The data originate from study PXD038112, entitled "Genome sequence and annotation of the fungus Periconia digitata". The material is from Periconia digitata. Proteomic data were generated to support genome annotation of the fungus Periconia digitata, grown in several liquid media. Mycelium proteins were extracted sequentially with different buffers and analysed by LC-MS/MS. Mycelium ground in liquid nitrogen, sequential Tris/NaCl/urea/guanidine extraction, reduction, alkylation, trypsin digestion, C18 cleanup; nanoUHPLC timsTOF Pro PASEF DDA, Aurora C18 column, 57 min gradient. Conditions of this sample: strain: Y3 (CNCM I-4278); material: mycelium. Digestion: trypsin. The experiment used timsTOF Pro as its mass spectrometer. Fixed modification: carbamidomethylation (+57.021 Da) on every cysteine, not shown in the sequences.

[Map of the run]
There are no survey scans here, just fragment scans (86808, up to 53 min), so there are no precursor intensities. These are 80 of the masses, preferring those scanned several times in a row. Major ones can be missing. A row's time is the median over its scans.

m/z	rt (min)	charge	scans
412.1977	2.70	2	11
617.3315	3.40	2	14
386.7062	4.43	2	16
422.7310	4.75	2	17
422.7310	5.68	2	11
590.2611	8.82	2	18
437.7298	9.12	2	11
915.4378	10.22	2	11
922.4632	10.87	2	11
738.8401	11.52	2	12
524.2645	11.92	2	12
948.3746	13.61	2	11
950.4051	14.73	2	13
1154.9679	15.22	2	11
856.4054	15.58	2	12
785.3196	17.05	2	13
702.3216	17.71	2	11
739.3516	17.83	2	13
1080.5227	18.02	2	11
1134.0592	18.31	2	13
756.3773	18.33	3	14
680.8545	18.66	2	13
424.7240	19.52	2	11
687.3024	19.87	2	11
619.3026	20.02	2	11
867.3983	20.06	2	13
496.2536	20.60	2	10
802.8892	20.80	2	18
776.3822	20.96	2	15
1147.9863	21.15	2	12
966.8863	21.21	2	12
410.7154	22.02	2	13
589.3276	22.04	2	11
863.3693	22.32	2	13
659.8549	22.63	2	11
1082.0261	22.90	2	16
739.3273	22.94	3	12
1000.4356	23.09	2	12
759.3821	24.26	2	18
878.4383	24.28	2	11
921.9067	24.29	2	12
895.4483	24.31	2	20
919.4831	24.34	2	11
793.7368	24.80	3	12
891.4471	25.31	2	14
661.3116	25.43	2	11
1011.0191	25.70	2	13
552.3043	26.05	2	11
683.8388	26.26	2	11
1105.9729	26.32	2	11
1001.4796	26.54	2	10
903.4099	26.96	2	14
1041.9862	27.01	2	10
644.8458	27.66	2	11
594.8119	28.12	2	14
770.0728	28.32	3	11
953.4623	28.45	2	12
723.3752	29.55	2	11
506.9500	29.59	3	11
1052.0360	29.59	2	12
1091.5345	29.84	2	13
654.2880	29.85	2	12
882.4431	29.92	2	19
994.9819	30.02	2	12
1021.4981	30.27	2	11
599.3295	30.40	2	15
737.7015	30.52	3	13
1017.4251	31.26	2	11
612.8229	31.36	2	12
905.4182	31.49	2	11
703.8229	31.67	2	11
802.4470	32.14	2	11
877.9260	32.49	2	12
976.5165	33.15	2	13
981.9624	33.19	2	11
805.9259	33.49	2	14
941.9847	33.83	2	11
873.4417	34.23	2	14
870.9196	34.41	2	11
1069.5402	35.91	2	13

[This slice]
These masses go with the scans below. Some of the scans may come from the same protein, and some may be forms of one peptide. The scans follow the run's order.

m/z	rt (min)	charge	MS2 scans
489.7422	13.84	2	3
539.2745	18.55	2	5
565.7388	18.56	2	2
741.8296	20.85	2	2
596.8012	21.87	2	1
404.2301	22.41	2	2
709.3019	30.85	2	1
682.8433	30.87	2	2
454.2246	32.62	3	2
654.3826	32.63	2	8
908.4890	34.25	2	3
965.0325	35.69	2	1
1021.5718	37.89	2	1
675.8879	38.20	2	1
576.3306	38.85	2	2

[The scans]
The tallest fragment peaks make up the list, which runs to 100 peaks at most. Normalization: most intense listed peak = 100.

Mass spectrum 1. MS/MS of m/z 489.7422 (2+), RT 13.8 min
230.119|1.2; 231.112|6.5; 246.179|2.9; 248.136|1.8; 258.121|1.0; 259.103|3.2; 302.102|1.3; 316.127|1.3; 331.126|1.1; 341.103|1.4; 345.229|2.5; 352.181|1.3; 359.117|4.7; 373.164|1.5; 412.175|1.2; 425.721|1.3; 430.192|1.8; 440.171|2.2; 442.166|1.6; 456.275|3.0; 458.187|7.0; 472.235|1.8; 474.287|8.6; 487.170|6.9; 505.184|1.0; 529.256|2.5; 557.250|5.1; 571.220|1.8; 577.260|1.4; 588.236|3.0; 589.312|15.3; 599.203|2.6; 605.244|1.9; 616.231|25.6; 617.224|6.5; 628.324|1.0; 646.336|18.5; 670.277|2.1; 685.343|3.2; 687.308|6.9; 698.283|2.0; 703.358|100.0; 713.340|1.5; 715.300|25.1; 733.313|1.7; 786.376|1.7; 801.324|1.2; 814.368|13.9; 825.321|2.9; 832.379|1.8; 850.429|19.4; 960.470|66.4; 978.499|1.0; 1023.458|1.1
Fragment ions:
ion	m/z
y2	246.179
y4	474.287
y5	589.312
y6	646.336
y7	703.358
y7 2+	352.181
y8	850.429
y8 2+	425.721
b7	733.313
b8	832.379
y4-H2O	456.275
y6-H2O	628.324
y7-H2O	685.343
b2-H2O	258.121
b2-NH3	259.103
b3-NH3	316.127
b6-H2O	616.231
b6-NH3	617.224
b7-H2O	715.300
b8-H2O	814.368
a2	248.136
internal-GGDE	359.117
Likeliest peptide: QFGGDEVVK
Reliability: 99%
From: Malate dehydrogenase (PDIGIT_LOCUS4248, A0A9W4UA77)

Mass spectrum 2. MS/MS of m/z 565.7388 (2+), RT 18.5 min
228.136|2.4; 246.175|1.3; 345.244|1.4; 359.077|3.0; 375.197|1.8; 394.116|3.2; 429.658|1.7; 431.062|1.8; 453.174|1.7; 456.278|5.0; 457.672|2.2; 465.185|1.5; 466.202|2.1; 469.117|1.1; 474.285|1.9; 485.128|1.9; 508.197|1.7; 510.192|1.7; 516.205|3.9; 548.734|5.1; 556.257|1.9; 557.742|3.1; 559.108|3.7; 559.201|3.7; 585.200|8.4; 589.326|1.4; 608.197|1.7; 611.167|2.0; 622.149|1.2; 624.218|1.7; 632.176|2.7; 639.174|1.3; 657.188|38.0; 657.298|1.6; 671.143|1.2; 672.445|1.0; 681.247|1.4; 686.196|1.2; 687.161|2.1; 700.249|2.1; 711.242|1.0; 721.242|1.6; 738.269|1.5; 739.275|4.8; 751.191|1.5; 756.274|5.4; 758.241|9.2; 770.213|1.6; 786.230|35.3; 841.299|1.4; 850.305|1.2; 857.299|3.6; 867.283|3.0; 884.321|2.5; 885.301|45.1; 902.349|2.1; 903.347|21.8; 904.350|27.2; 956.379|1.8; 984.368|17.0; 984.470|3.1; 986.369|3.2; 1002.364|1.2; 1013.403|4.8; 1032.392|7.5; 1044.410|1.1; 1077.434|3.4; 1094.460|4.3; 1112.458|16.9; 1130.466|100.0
Fragment ions: nothing assigned
Likeliest peptide: unknown

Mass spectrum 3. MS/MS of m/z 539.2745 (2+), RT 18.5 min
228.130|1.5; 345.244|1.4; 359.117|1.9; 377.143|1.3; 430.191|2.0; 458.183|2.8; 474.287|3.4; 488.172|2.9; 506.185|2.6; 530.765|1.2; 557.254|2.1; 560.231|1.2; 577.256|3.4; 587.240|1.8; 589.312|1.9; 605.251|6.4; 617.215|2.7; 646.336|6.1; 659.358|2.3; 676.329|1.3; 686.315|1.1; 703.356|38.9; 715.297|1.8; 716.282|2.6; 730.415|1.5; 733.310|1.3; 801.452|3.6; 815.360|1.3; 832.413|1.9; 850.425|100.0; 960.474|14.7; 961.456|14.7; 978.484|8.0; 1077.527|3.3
Compared with scan 1, the neutral mass is about 99.06 Da heavier. Shared peaks include that scan's y4, y5, y6, y7 and y8. Moved by the same mass: that scan's y2 to 345.244 (y3 here).
Fragment ions:
ion	m/z
y3	345.244
y4	474.287
y5	589.312
y6	646.336
y7	703.356
y8	850.425
y9	978.484
b2	228.130
b7	733.310
y8-H2O	832.413
y9-H2O	960.474
y9-NH3	961.456
b6-NH3	587.240
b7-H2O	715.297
b7-NH3	716.282
b8-NH3	815.360
precursor-NH3 2+	530.765
internal-GGDE	359.117
internal-FGGD	377.143
Likeliest peptide: VQFGGDEVVK
Reliability: 99%
From: Malate dehydrogenase (PDIGIT_LOCUS4248, A0A9W4UA77)

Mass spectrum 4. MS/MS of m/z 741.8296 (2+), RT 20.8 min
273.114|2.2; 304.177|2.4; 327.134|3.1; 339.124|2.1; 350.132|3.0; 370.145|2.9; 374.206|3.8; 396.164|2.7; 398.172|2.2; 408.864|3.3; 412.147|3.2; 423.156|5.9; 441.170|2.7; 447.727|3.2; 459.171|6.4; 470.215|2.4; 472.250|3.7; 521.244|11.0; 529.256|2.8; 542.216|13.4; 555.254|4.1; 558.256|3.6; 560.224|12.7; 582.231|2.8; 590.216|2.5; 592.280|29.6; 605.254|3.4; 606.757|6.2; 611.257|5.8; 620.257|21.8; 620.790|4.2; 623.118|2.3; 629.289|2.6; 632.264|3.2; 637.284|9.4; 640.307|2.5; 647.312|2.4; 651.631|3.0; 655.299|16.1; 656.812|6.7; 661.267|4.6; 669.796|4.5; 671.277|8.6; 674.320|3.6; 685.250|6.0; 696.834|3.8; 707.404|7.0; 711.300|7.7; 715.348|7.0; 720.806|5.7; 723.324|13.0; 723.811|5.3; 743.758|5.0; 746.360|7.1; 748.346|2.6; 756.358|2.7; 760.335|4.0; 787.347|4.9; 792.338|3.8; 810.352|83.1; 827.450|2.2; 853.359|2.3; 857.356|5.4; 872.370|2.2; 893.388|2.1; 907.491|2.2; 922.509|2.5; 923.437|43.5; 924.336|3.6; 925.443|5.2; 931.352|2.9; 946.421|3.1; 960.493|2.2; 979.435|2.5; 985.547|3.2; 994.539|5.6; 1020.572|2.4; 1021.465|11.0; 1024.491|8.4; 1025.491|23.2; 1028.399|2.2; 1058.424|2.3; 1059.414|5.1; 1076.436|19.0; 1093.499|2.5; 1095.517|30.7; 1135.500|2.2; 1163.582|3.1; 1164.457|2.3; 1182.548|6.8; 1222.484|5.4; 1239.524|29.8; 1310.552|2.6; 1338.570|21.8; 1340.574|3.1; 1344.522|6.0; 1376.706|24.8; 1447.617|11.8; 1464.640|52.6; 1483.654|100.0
Fragment ions:
ion	m/z
y4	374.206
y5	521.244
y6	592.280
y7	723.324
y8	810.352
y9	923.437
y10	1024.491
y11	1095.517
y12	1182.548
b7	560.224
b9	760.335
y8-H2O	792.338
b6-H2O	441.170
b7-H2O	542.216
b8-H2O	655.299
internal-GAGS	273.114
Likeliest peptide: DGAGSATLSMAM(+15.99)AGAR
Reliability: 99%
From: Malate dehydrogenase (PDIGIT_LOCUS4248, A0A9W4UA77)

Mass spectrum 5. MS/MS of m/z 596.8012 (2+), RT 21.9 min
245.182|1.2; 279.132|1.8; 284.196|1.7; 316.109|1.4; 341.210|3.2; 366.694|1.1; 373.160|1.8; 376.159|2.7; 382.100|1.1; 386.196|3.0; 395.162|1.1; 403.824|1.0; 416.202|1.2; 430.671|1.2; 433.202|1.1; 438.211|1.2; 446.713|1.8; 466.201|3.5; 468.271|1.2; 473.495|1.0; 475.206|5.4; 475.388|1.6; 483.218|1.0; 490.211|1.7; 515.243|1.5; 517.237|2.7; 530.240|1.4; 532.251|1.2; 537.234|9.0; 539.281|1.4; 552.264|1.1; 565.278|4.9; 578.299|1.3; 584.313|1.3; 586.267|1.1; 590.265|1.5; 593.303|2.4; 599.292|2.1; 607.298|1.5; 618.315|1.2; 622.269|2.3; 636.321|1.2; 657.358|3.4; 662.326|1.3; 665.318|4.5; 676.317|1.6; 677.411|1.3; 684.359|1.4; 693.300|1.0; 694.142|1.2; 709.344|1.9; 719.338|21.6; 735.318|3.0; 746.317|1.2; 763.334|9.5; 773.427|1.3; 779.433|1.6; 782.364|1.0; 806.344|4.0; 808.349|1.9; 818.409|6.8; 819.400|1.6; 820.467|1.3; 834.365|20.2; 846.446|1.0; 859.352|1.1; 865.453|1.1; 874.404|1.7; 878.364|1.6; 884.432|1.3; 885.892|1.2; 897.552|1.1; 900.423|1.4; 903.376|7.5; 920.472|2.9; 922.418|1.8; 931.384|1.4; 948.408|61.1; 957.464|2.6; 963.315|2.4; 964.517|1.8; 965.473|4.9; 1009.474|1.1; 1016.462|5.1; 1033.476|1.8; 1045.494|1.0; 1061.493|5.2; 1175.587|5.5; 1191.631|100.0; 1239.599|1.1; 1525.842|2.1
Fragment ions:
ion	m/z
y2	245.182
b5	466.201
b6	537.234
b8	763.334
b9	834.365
b10	948.408
b11	1061.493
y8-H2O	846.446
y10-NH3	1033.476
b8-H2O 2+	373.160
b10-NH3	931.384
internal-AADH	395.162
Likeliest peptide: AAADHAPEANIL
Reliability: 99%
From: Malate dehydrogenase (PDIGIT_LOCUS4248, A0A9W4UA77)

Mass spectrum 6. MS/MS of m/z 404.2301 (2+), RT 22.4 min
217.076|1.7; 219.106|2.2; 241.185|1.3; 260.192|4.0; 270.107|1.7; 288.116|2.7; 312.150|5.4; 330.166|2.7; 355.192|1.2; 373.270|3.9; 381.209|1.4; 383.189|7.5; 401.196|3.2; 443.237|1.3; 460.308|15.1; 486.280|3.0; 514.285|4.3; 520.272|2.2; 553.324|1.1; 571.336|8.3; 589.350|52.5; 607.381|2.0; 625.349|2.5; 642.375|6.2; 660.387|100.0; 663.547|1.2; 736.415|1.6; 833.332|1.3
Fragment ions:
ion	m/z
y2	260.192
y4	460.308
y5	589.350
y6	660.387
y5-H2O	571.336
y6-H2O	642.375
internal-ESL	330.166
Likeliest peptide: FAESLLK
Reliability: 99%
From: Malate dehydrogenase (PDIGIT_LOCUS4248, A0A9W4UA77)

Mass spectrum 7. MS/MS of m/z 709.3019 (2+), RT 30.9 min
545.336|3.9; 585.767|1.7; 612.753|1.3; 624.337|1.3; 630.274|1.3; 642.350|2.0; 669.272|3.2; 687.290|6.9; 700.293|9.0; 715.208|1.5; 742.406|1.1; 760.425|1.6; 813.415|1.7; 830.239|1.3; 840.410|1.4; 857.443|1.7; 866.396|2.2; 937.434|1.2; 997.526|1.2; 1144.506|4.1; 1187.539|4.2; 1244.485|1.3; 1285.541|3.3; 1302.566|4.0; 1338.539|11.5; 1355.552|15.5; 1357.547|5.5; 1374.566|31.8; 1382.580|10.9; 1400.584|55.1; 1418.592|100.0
Fragment ions:
ion	m/z
y5	545.336
y7	760.425
y11	1302.566
y6-NH3	642.350
y7-H2O	742.406
y8-NH3	857.443
y11-NH3	1285.541
precursor-H2O 2+	700.293
Likeliest peptide: DDLFNTNASIVR and an iron(III) ion in place of three protons (+52.911 Da), position not fixed by the fragments
Reliability: 40%
From: Malate dehydrogenase (PDIGIT_LOCUS4248, A0A9W4UA77), if the peptide is right

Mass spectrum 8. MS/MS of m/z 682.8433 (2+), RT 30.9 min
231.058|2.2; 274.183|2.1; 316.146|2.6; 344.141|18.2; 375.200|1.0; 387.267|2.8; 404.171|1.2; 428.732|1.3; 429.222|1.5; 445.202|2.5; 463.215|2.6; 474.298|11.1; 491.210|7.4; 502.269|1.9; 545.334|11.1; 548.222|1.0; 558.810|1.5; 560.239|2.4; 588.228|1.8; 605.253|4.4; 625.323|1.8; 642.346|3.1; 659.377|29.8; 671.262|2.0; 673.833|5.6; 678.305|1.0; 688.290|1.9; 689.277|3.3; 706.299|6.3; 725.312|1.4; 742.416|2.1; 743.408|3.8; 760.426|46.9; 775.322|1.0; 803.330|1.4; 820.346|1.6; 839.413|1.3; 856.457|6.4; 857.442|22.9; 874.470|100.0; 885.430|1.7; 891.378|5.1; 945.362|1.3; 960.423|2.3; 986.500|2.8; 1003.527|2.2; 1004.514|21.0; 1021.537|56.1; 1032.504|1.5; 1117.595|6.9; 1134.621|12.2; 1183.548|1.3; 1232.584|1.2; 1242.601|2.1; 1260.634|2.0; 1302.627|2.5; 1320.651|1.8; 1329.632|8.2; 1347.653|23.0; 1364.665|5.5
Fragment ions:
ion	m/z
y2	274.183
y3	387.267
y4	474.298
y5	545.334
y6	659.377
y7	760.426
y8	874.470
y9	1021.537
y10	1134.621
y11 2+	625.323
b2	231.058
b3	344.141
b4	491.210
b5	605.253
b6	706.299
b7	820.346
b8	891.378
y6-NH3	642.346
y7-H2O	742.416
y7-NH3	743.408
y8-H2O	856.457
y8-NH3	857.442
y8-H2O 2+	428.732
y8-NH3 2+	429.222
y9-H2O	1003.527
y9-NH3	1004.514
y9-H2O 2+	502.269
y10-NH3	1117.595
y10-H2O 2+	558.810
b5-NH3	588.228
b6-H2O	688.290
b6-NH3	689.277
a3	316.146
a4	463.215
a6	678.305
precursor-H2O 2+	673.833
precursor	1364.665
internal-LFN	375.200
Likeliest peptide: DDLFNTNASIVR
Reliability: 99%
From: Malate dehydrogenase (PDIGIT_LOCUS4248, A0A9W4UA77)

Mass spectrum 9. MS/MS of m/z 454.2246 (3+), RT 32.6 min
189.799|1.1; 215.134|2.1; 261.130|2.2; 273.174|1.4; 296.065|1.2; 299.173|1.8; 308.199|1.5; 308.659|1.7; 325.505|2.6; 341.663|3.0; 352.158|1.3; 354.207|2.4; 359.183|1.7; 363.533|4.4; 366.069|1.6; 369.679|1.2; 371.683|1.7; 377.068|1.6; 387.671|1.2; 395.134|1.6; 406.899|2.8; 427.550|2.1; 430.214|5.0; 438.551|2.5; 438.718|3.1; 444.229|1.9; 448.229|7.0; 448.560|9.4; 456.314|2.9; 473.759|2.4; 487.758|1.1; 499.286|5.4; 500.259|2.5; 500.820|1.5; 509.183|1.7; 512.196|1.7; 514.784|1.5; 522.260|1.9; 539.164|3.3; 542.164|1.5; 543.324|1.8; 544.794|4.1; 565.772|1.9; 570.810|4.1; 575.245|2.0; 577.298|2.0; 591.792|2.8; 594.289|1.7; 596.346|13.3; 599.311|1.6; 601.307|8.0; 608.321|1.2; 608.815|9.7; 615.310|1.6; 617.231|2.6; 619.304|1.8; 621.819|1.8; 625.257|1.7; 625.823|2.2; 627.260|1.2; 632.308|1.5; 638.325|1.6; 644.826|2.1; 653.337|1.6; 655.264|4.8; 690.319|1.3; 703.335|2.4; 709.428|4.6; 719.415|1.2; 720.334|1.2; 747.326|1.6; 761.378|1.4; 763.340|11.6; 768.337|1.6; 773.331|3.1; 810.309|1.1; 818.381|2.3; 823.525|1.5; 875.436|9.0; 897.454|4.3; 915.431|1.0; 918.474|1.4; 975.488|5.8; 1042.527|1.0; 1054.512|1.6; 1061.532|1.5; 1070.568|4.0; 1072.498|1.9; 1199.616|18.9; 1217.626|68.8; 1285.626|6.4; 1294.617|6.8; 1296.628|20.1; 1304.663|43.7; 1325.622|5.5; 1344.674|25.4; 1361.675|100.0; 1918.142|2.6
Fragment ions: nothing assigned
Likeliest peptide: no reliable match

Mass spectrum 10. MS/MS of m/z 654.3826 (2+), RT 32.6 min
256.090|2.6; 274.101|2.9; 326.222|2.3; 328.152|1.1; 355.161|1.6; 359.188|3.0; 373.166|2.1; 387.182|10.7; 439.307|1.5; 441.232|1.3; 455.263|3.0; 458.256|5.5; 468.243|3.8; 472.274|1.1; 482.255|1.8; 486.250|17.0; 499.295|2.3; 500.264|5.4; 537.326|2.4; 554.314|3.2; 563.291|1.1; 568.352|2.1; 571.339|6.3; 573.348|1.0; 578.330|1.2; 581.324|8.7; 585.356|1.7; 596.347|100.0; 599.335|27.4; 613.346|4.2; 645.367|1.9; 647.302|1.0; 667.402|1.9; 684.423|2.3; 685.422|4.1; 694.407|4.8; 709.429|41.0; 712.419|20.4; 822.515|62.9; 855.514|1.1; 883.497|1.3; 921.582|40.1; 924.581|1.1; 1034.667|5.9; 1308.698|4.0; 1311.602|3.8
Fragment ions:
ion	m/z
y5	499.295
y6	596.347
y7	709.429
y8	822.515
y9	921.582
y10	1034.667
b3	274.101
b4	387.182
b5	486.250
b6	599.335
b7	712.419
y11-H2O 2+	573.348
b3-H2O	256.090
b5-H2O	468.243
b6-H2O	581.324
b7-H2O	694.407
a4	359.188
a5	458.256
a6	571.339
a7	684.423
Likeliest peptide: GSEIVLIPAGVPR
Reliability: 99%
From: Malate dehydrogenase (PDIGIT_LOCUS4248, A0A9W4UA77)

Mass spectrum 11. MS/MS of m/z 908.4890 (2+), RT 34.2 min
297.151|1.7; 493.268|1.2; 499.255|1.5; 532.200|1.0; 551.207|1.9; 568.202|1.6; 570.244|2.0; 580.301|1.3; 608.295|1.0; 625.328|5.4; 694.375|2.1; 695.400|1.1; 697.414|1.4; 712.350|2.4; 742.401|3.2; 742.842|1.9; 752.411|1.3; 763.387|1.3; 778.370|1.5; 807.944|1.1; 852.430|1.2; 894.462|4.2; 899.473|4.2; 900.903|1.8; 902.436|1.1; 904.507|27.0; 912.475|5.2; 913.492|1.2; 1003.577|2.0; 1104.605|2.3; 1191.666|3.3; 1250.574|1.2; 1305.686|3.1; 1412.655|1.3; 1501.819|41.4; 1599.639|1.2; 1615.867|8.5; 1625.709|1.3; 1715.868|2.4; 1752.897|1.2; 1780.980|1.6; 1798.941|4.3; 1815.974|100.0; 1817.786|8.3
Fragment ions:
ion	m/z
y6	694.375
y8	904.507
y9	1003.577
y11	1191.666
y12	1305.686
y14	1501.819
y15	1615.867
b6	625.328
b7	712.350
b9	912.475
y14-H2O 2+	742.401
b3-H2O	297.151
b5-H2O	493.268
b6-NH3	608.295
b9-H2O	894.462
b11-H2O	1104.605
precursor	1815.974
Likeliest peptide: ISNPVNSTVPITAEVFK
Reliability: 99%
From: Malate dehydrogenase (PDIGIT_LOCUS4248, A0A9W4UA77)

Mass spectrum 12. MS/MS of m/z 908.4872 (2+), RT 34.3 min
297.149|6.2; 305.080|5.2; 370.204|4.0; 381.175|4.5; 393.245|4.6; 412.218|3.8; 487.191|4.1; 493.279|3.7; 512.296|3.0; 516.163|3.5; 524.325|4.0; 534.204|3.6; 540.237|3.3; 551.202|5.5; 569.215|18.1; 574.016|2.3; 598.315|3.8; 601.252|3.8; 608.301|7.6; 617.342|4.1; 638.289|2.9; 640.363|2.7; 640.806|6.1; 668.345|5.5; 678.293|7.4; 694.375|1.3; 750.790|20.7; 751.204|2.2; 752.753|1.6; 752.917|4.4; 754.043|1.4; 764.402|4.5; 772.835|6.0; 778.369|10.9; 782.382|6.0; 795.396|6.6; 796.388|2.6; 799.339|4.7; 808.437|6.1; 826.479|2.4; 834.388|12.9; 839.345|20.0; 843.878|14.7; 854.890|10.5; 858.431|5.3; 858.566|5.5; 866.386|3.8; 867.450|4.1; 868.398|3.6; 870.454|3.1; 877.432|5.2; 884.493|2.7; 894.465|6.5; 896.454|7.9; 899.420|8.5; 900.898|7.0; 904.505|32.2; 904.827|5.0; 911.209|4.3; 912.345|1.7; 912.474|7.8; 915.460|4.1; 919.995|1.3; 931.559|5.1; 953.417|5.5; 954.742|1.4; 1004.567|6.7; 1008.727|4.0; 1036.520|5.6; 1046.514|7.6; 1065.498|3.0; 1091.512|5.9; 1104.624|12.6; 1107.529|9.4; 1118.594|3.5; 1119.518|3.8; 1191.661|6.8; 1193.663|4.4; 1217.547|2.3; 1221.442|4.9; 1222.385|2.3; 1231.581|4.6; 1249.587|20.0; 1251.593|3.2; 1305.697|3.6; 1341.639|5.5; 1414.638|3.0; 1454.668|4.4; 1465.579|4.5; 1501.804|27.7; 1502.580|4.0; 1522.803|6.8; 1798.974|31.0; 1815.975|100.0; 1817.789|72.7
The same precursor as scan 11 and at about the same time. Recurring here: that scan's b9, y6, y8, y11, y12 and y14.
Fragment ions:
ion	m/z
y3	393.245
y6	694.375
y8	904.505
y10	1104.624
y11	1191.661
y12	1305.697
y14	1501.804
y15 2+	808.437
b4	412.218
b9	912.474
b15	1522.803
b3-H2O	297.149
b5-H2O	493.279
b6-NH3	608.301
b8-H2O	795.396
b8-NH3	796.388
b9-H2O	894.465
precursor	1815.975
Likeliest peptide: ISNPVNSTVPITAEVFK
Reliability: 99%
From: Malate dehydrogenase (PDIGIT_LOCUS4248, A0A9W4UA77)

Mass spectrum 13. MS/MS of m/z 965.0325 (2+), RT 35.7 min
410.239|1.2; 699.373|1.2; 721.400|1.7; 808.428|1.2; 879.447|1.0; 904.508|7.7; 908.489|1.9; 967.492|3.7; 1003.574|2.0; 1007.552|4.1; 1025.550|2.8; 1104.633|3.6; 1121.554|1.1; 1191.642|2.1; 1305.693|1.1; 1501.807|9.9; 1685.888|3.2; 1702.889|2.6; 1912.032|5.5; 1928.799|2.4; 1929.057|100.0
Relative to scan 11, this peptide measures about 113.09 Da heavier. Shared peaks include that scan's y8, y9, y11, y12 and y14. Shifted by that mass: that scan's b9 to 1025.550 (b10 here).
Fragment ions:
ion	m/z
y8	904.508
y9	1003.574
y10	1104.633
y11	1191.642
y12	1305.693
y14	1501.807
y15 2+	808.428
y16	1702.889
y17 2+	908.489
b10	1025.550
y16-NH3	1685.888
b4-H2O	410.239
b10-H2O	1007.552
precursor	1929.057
Likeliest peptide: IISNPVNSTVPITAEVFK
Reliability: 99%
From: Malate dehydrogenase (PDIGIT_LOCUS4248, A0A9W4UA77)

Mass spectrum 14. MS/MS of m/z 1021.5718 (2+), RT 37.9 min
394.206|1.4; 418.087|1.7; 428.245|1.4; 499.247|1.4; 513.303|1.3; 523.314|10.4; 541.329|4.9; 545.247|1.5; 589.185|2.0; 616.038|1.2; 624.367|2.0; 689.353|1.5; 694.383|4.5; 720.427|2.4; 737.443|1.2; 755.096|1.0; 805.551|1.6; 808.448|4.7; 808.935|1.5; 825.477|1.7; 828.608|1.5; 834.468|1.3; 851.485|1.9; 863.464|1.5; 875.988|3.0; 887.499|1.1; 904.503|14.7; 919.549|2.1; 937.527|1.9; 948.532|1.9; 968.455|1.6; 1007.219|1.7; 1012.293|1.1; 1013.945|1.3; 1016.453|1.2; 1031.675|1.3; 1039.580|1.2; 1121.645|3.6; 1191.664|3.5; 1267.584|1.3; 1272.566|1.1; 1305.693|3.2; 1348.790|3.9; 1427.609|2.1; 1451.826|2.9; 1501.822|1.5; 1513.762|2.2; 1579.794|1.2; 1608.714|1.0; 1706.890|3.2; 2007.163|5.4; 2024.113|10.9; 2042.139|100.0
Compared with scan 13, the neutral mass is about 113.08 Da heavier. The peaks in common include that scan's y8, y11, y12 and y14.
Fragment ions:
ion	m/z
y6	694.383
y8	904.503
y11	1191.664
y12	1305.693
y14	1501.822
y15 2+	808.448
b5	541.329
b7	737.443
b8	851.485
b10	1039.580
b13	1348.790
y8-NH3	887.499
b5-H2O	523.314
b7-NH3	720.427
b8-NH3	834.468
precursor	2042.139
internal-PVNST	499.247
Likeliest peptide: LIISNPVNSTVPITAEVFK
Reliability: 90%
From: Malate dehydrogenase (PDIGIT_LOCUS4248, A0A9W4UA77)

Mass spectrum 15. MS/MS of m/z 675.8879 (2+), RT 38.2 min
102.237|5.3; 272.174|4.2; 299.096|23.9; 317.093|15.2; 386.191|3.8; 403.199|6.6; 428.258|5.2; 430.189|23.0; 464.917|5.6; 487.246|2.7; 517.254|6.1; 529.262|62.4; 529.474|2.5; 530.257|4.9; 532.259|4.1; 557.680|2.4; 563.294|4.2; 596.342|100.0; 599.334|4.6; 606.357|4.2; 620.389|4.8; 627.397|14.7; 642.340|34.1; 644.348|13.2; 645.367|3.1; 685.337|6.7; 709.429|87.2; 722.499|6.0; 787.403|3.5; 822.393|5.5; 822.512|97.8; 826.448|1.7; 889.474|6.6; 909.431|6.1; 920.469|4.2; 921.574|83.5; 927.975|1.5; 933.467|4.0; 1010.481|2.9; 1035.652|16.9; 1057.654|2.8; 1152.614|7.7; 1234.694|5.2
Against scan 10, this peptide measures about 43.01 Da heavier. Recurring here: scan 10's y6, y7, y8 and y9. Moved by the same mass: that scan's b4 to 430.189, b5 to 529.262, b6 to 642.340.
Fragment ions:
ion	m/z
y4	428.258
y6	596.342
y7	709.429
y8	822.512
y9	921.574
b4	430.189
b5	529.262
b6	642.340
b3-H2O	299.096
Likeliest peptide: (+43.01)-GSEIVLIPAGVPR
Reliability: 85%
From: Malate dehydrogenase (PDIGIT_LOCUS4248, A0A9W4UA77)

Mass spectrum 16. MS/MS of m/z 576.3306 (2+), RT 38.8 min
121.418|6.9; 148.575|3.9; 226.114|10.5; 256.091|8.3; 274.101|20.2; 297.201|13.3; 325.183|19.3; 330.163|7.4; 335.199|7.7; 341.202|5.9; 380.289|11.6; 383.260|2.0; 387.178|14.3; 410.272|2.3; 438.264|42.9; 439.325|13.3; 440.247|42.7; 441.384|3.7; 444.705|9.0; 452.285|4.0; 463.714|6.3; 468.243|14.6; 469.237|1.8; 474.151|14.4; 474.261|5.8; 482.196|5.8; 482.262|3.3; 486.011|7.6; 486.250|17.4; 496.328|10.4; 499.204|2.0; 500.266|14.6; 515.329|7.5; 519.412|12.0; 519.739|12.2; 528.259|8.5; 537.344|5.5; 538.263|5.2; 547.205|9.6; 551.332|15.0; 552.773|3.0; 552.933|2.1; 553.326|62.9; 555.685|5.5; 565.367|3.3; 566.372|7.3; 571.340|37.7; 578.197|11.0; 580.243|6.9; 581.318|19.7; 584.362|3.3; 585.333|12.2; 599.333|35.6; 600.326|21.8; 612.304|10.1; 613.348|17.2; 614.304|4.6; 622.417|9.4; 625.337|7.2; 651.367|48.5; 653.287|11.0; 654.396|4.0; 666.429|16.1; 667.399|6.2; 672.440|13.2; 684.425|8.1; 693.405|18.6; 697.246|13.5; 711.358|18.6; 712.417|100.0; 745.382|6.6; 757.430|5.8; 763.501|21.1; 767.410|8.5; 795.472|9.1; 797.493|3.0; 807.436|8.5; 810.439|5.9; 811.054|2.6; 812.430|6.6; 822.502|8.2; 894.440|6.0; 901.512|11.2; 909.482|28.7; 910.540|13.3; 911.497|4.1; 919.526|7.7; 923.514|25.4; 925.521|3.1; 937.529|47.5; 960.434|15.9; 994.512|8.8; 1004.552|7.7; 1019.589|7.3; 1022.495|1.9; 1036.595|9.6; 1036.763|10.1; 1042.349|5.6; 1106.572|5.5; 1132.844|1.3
Against scan 10, this peptide measures about 156.10 Da lighter. Recurring here: that scan's b3, b5, b6 and b7. Moved by the same mass: that scan's y6 to 440.247 (y5 here), y7 to 553.326 (y6 here).
Fragment ions:
ion	m/z
y5	440.247
y6	553.326
b3	274.101
b5	486.250
b6	599.333
b7	712.417
b10	937.529
b11	1036.595
y4-H2O	325.183
b3-H2O	256.091
b5-H2O	468.243
b6-H2O	581.318
b10-H2O	919.526
a6	571.340
a7	684.425
internal-SEI	330.163
internal-IVLI	439.325
Likeliest peptide: GSEIVLIPAGVP
Reliability: 99%
From: Malate dehydrogenase (PDIGIT_LOCUS4248, A0A9W4UA77)

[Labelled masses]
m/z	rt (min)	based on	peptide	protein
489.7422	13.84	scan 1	QFGGDEVVK	Malate dehydrogenase (A0A9W4UA77)
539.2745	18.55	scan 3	VQFGGDEVVK	Malate dehydrogenase (A0A9W4UA77)
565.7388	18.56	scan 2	no label	-
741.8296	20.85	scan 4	DGAGSATLSMAM(+15.99)AGAR	Malate dehydrogenase (A0A9W4UA77)
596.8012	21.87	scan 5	AAADHAPEANIL	Malate dehydrogenase (A0A9W4UA77)
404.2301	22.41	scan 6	FAESLLK	Malate dehydrogenase (A0A9W4UA77)
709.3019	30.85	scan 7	DDLFNTNASIVR with an iron(III) ion in place of three protons (+52.911 Da) (unlocalised) (only a guess)	Malate dehydrogenase (A0A9W4UA77), if the peptide is right
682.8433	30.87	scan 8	DDLFNTNASIVR	Malate dehydrogenase (A0A9W4UA77)
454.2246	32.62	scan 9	no label	-
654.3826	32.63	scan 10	GSEIVLIPAGVPR	Malate dehydrogenase (A0A9W4UA77)
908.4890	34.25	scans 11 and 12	ISNPVNSTVPITAEVFK	Malate dehydrogenase (A0A9W4UA77)
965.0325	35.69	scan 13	IISNPVNSTVPITAEVFK	Malate dehydrogenase (A0A9W4UA77)
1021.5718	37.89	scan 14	LIISNPVNSTVPITAEVFK	Malate dehydrogenase (A0A9W4UA77)
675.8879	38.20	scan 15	(+43.01)-GSEIVLIPAGVPR	Malate dehydrogenase (A0A9W4UA77)
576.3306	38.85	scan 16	GSEIVLIPAGVP	Malate dehydrogenase (A0A9W4UA77)

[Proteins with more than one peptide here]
- Scans 1, 3, 4, 5, 6, 8, 10, 11, 12, 13, 14, 15 and 16: 11 peptides of Malate dehydrogenase (PDIGIT_LOCUS4248, A0A9W4UA77). These scans cover residues 92-104, 111-122, 127-156, 228-237 and 240-262 of its 341 residues. Scan 7 may belong here too.